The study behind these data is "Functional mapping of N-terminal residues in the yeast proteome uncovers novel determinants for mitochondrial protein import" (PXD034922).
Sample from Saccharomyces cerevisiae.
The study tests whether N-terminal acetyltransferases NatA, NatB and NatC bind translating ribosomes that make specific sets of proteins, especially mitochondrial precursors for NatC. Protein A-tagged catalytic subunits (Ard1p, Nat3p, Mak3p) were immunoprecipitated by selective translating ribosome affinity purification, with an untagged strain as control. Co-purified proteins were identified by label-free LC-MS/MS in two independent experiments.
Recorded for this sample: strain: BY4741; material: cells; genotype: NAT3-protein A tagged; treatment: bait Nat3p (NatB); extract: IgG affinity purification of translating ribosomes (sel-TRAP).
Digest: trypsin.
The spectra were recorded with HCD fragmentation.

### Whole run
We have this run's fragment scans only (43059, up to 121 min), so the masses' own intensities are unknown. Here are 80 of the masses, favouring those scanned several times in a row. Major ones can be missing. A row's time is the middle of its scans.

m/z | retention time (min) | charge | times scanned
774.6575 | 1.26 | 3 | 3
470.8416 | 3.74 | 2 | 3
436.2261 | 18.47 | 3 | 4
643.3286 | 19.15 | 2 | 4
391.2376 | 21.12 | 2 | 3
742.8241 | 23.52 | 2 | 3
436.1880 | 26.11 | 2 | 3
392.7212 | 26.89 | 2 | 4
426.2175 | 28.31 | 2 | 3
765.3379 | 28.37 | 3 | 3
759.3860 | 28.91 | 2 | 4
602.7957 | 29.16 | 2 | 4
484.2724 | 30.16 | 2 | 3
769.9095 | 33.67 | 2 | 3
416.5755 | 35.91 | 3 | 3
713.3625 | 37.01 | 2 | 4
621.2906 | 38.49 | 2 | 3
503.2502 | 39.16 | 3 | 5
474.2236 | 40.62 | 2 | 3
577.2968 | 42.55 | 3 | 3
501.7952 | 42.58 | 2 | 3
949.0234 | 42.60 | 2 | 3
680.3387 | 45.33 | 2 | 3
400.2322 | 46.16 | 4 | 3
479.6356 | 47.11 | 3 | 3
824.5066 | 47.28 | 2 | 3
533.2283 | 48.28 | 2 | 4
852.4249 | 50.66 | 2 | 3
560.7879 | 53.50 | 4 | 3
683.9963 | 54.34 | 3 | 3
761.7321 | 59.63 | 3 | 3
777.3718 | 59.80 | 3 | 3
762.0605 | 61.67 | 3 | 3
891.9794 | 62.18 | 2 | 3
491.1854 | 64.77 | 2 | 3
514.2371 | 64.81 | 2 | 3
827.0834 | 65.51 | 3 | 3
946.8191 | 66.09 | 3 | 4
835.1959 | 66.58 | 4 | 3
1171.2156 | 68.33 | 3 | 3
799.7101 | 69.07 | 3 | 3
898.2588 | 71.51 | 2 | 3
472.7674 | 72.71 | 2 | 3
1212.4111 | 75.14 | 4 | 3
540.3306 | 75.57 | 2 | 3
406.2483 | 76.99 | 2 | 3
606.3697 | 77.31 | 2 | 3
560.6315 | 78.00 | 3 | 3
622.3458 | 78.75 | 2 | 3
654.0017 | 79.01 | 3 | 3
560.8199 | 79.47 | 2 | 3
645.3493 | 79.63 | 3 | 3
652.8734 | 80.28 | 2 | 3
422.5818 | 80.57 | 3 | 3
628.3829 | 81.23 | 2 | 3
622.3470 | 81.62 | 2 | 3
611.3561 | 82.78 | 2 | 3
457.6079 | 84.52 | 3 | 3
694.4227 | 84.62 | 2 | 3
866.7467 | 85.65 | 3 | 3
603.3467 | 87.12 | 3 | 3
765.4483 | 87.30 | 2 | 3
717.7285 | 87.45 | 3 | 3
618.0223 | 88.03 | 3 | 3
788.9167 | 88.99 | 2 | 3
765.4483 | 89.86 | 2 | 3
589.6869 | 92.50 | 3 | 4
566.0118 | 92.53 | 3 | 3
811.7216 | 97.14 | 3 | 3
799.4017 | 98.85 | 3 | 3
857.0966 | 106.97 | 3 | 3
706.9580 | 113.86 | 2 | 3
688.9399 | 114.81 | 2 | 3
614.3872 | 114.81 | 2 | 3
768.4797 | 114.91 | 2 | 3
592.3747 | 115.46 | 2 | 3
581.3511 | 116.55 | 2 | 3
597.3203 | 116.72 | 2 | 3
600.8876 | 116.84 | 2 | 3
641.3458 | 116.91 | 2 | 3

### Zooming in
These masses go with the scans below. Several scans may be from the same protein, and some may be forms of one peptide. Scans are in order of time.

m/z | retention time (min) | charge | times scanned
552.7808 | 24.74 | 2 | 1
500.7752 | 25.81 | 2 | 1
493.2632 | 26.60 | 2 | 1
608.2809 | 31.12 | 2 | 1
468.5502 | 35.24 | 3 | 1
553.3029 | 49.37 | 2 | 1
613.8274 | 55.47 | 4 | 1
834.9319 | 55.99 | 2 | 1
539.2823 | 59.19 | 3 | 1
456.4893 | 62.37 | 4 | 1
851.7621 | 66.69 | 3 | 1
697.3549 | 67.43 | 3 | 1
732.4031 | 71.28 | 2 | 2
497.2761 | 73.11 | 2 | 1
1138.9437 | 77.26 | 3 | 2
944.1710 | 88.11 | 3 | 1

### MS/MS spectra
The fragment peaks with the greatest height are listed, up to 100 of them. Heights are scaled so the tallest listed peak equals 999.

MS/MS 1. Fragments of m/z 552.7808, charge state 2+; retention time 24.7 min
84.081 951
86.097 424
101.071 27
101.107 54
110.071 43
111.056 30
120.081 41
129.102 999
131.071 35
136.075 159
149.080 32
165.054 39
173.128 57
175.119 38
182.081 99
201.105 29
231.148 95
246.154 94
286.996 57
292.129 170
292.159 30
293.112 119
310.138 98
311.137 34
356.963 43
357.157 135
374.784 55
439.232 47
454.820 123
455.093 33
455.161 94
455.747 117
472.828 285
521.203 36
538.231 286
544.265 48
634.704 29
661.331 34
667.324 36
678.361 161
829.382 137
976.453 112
Annotated peaks: none made
Sequences that fit: unknown

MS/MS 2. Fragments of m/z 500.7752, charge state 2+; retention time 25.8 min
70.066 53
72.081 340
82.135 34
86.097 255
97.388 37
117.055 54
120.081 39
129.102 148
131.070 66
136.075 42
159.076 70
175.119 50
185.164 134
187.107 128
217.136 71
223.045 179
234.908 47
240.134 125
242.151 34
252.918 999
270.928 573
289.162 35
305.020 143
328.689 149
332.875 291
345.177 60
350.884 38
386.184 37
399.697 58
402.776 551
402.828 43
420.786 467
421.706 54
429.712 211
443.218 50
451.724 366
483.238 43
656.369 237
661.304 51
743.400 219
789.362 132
Annotated peaks: immonium V 72.08, immonium L/I 86.10, y6 656.37, y7 743.40, y6(2+) 328.69, b3-H2O 240.13, b2 159.08, b4 345.18, immonium P 70.07, y1 175.12
Sequences that fit:
#1 ASVSPSSLPR 90%

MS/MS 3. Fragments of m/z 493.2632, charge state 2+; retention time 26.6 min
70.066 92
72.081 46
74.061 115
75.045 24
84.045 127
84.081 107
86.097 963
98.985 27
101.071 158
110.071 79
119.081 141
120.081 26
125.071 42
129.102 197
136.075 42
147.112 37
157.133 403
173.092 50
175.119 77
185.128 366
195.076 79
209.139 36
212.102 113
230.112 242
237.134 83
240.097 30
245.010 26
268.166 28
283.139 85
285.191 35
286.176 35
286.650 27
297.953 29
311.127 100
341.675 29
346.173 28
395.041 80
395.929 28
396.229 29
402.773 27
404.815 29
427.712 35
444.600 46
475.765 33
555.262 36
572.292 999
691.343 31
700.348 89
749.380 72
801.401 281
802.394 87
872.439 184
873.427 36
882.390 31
Annotated peaks: y4 572.29, immonium L/I 86.10, a2 157.13, b2 185.13, y6 801.40, int TQ 230.11, y7 872.44, immonium Q 101.07, immonium Q-NH3 84.05, immonium T 74.06, int PN 212.10, immonium P 70.07, y5 700.35, y1 175.12, int AT 173.09, y4-NH3 555.26, b3 286.18, y7-H2O(2+) 427.71, b4-H2O 396.23, b3-H2O 268.17, y4(2+) 286.65
Sequences that fit:
#1 IATQPNWR 99%

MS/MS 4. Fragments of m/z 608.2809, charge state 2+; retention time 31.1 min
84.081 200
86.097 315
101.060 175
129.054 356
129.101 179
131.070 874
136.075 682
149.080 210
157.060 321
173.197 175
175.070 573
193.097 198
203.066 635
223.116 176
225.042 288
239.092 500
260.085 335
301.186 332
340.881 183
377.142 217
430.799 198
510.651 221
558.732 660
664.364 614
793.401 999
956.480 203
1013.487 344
Annotated peaks: y7 793.40, immonium Y 136.08, b2 203.07, y6 664.36, a2 175.07, y9 1013.49, b3 260.09, y3 301.19, y8 956.48, immonium K-NH3 84.08, y1-H2O 129.10
Sequences that fit:
#1 SDGYEYTVGPK 99%

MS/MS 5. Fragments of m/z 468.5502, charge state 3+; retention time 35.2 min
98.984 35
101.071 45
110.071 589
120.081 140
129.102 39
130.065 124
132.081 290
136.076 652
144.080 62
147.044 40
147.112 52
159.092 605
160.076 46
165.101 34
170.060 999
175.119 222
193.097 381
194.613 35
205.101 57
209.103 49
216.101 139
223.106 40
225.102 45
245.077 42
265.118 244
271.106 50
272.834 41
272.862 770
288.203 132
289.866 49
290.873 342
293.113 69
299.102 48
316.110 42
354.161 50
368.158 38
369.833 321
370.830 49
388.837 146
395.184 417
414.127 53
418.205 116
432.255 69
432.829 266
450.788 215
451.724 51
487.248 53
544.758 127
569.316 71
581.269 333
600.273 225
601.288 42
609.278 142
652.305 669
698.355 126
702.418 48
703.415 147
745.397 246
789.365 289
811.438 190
Annotated peaks: y5 652.31, immonium Y 136.08, immonium W 159.09, immonium H 110.07, y6(2+) 395.18, y4 581.27, y6 789.37, y10-H2O(2+) 600.27, y1 175.12, y10(2+) 609.28, y9(2+) 544.76, y3 418.21, y8(2+) 487.25, y7(2+) 451.72, int HA 209.10, int ED 245.08
Sequences that fit:
#1 WEDALHAYNER 99%

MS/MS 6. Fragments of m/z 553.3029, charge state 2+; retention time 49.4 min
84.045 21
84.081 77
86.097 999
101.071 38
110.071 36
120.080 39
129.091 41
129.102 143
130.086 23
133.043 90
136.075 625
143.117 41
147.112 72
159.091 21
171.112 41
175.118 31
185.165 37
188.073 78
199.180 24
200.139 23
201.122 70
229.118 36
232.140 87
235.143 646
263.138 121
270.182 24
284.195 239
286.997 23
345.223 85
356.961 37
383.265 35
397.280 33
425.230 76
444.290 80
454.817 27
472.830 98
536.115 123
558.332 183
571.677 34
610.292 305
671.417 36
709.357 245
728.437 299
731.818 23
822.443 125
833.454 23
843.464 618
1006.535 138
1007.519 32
Annotated peaks: immonium L/I 86.10, a2 235.14, immonium Y 136.08, y8 843.46, y7 728.44, y5 558.33, y9 1006.54, b2 263.14, y2 232.14, y3 345.22, y4 444.29, int GL-CO 143.12, int GL 171.11, y6 671.42, y1 175.12, int VLG 270.18
Sequences that fit:
#1 VYDGLNVLGR 99%

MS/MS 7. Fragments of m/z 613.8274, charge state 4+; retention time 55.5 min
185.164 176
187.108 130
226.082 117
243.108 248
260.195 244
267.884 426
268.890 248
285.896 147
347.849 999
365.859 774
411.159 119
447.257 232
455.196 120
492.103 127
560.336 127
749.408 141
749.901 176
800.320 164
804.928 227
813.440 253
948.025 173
Annotated peaks: y14(2+) 813.44, y2 260.20, y14-NH3(2+) 804.93, y17(2+) 948.03, y13(2+) 749.41, b2 187.11
Sequences that fit:
#1 VSENQGLVQTYDHHLSSILALK 60%

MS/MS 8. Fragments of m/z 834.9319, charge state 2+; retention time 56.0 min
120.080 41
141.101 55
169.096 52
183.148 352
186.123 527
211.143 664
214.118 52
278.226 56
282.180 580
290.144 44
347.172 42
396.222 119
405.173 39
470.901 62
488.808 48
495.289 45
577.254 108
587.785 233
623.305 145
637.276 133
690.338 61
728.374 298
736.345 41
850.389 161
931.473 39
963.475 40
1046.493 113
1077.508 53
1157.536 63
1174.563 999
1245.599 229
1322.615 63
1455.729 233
Annotated peaks: y10 1174.56, int PL 211.14, int PLA 282.18, a2 186.12, int PL-CO 183.15, y13(2+) 728.37, y10(2+) 587.79, y13 1455.73, y11 1245.60, y7 850.39, y11(2+) 623.31, y5 637.28, int LAPN 396.22, y10-NH3 1157.54, int AP-CO 141.10, y9 1077.51, b2 214.12, int AP 169.10, b5 495.29, y6 736.35, y8 963.48
Sequences that fit:
#1 NVPLAPNLNVNMNMK 99%

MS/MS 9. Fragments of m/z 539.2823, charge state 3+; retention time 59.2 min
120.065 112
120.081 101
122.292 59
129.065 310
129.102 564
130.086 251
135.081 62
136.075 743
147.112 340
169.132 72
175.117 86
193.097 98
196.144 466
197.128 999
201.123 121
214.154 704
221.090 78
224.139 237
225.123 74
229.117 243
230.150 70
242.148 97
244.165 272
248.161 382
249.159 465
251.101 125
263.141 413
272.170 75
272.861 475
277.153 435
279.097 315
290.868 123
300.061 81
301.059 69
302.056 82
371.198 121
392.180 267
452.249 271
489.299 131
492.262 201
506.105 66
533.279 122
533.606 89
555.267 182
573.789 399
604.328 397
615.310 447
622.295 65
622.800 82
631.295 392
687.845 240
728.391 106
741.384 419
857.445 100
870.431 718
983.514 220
Annotated peaks: immonium Y 136.08, y7 870.43, a2 214.15, y1-H2O 129.10, int YI-CO 249.16, b5-H2O 615.31, int YI 277.15, y6 741.38, y9(2+) 573.79, y5 604.33, y10(2+) 631.30, y2 248.16, y1 147.11, int DY 279.10, b4-H2O 452.25, int LDY 392.18, y1-NH3 130.09, int LD 229.12, y11(2+) 687.85, b2-H2O 224.14, y8 983.51, y8(2+) 492.26, b9-H2O(2+) 555.27, y4 489.30, int DY-CO 251.10, prec-H2O(3+) 533.28, int LD-CO 201.12, y6(2+) 371.20, b6-H2O 728.39, b7-H2O 857.45, b2 242.15, prec-NH3(3+) 533.61, y10-NH3(2+) 622.80, b2-NH3 225.12, y2-H2O 230.15, y10-H2O(2+) 622.30
Sequences that fit:
#1 QILDYIEHDLQTK 99%

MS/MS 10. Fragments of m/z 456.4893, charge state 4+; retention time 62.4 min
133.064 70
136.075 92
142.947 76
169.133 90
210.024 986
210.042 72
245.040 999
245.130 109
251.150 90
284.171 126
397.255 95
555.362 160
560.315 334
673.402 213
Annotated peaks: y4 560.32, y5 673.40, y2 284.17, y3 397.26, immonium Y 136.08
Sequences that fit:
#1 SPDKEFFDAILYLHK 90%

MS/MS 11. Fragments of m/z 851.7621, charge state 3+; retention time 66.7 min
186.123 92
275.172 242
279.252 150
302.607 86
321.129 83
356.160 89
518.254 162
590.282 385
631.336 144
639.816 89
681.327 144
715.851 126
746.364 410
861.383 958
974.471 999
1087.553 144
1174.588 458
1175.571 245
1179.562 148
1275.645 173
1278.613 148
Annotated peaks: y8 974.47, y7 861.38, y10 1174.59, y6 746.36, b11(2+) 590.28, y2 275.17, y11 1275.65, y4 518.25, b12 1278.61, b11 1179.56, y5 631.34, y9 1087.55, b13-H2O(2+) 681.33, b12(2+) 639.82
Sequences that fit:
#1 APTTLQLSHDDVTSLIDDLNEQK 90%

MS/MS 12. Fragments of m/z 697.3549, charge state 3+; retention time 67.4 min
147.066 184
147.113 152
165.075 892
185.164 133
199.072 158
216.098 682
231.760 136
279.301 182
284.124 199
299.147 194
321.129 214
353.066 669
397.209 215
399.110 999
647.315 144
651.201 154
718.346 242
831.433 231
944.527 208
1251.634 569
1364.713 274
Annotated peaks: b2 216.10, y11 1251.63, y12 1364.71, y6 718.35, y7 831.43, int PDAI 397.21, y8 944.53, int PDA 284.12, b2-NH3 199.07, y1 147.11, y5 647.32
Sequences that fit:
#1 NTNPDAILGSYLLATHFDK 90%

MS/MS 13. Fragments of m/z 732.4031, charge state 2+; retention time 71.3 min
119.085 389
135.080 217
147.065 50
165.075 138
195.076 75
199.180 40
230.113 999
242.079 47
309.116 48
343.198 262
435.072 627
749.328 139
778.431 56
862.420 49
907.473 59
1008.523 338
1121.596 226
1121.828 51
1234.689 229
Annotated peaks: b2 230.11, y8 1008.52, b3 343.20, y10 1234.69, y9 1121.60, y7 907.47, y6 778.43
Sequences that fit:
#1 TQIITEFEEIIK 90%

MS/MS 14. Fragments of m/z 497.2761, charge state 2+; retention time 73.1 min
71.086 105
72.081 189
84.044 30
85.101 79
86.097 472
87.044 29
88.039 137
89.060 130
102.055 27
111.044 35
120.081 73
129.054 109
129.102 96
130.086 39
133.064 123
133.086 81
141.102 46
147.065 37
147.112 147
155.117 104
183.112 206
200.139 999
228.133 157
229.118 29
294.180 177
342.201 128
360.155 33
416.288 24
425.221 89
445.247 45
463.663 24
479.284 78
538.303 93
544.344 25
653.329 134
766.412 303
Annotated peaks: a2 200.14, immonium L/I 86.10, y6 766.41, y2 294.18, b2 228.13, y1 147.11, immonium D 88.04, y5 653.33, int ILD 342.20, y1-H2O 129.10, y4 538.30, y3 425.22, immonium F 120.08, y1-NH3 130.09, int DLM 360.16, int LD 229.12
Sequences that fit:
#1 NILDLMFK 99%

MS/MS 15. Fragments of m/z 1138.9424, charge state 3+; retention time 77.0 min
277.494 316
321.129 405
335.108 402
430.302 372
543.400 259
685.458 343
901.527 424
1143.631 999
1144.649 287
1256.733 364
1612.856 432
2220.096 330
Annotated peaks: y11 1143.63, y15 1612.86, y9 901.53, y4 430.30, y7 685.46
Sequences that fit:
#1 FIKEPENSTIESLISINNQLNQTDAAIGILK selected as M+1 50%
#2 FIKEPEN(+0.98)STIESLISINNQLNQTDAAIGILK 10%

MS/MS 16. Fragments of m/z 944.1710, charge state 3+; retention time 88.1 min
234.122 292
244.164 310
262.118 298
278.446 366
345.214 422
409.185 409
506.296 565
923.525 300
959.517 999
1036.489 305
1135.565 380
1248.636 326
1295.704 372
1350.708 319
Annotated peaks: y9 959.52, y4 506.30, b12 1295.70, y12 1350.71, b8 923.53
Sequences that fit:
#1 DDKPQILISIGDIAYEVGPDIAPYVK selected as M+1 60%

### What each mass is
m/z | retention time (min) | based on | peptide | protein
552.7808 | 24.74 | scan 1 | unknown | -
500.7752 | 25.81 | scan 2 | ASVSPSSLPR | TRS31
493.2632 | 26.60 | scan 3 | IATQPNWR | TOR1
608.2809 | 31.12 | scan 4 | SDGYEYTVGPK | TRS31
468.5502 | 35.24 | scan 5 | WEDALHAYNER | TOR1
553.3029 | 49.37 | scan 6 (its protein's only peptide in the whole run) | VYDGLNVLGR | RPO41 (rests on one peptide)
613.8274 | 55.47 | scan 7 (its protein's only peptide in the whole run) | VSENQGLVQTYDHHLSSILALK (uncertain) | CDC40, if the peptide is right (rests on one peptide)
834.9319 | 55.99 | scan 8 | NVPLAPNLNVNMNMK | TOR1
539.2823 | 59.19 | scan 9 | QILDYIEHDLQTK | TOR1
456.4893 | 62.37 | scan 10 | SPDKEFFDAILYLHK | TOR1
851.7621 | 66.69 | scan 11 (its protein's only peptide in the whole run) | APTTLQLSHDDVTSLIDDLNEQK | CDC26 (rests on one peptide)
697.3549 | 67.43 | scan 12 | NTNPDAILGSYLLATHFDK | TOR1
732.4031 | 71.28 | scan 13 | TQIITEFEEIIK | TOR1
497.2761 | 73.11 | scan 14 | NILDLMFK | TOR1
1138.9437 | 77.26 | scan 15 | FIKEPENSTIESLISINNQLNQTDAAIGILK selected as M+1 (only a guess) | TOR1, if the peptide is right
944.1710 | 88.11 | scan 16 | DDKPQILISIGDIAYEVGPDIAPYVK selected as M+1 (uncertain) | TOR1, if the peptide is right

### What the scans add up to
- Scans 2 and 4: 2 peptides of Trafficking protein particle complex subunit 31 (TRS31, Q03337). These scans cover residues 19-29 and 106-115 of its 283 residues.
- Scans 3, 5, 8, 9, 10, 12, 13 and 14: 8 peptides of Serine/threonine-protein kinase TOR1 (TOR1, P35169). These scans cover residues 26-40, 429-441, 474-481, 1404-1414, 1488-1502, 1541-1552 and 1720-1746 of its 2470 residues. Scans 15 and 16 may belong here too.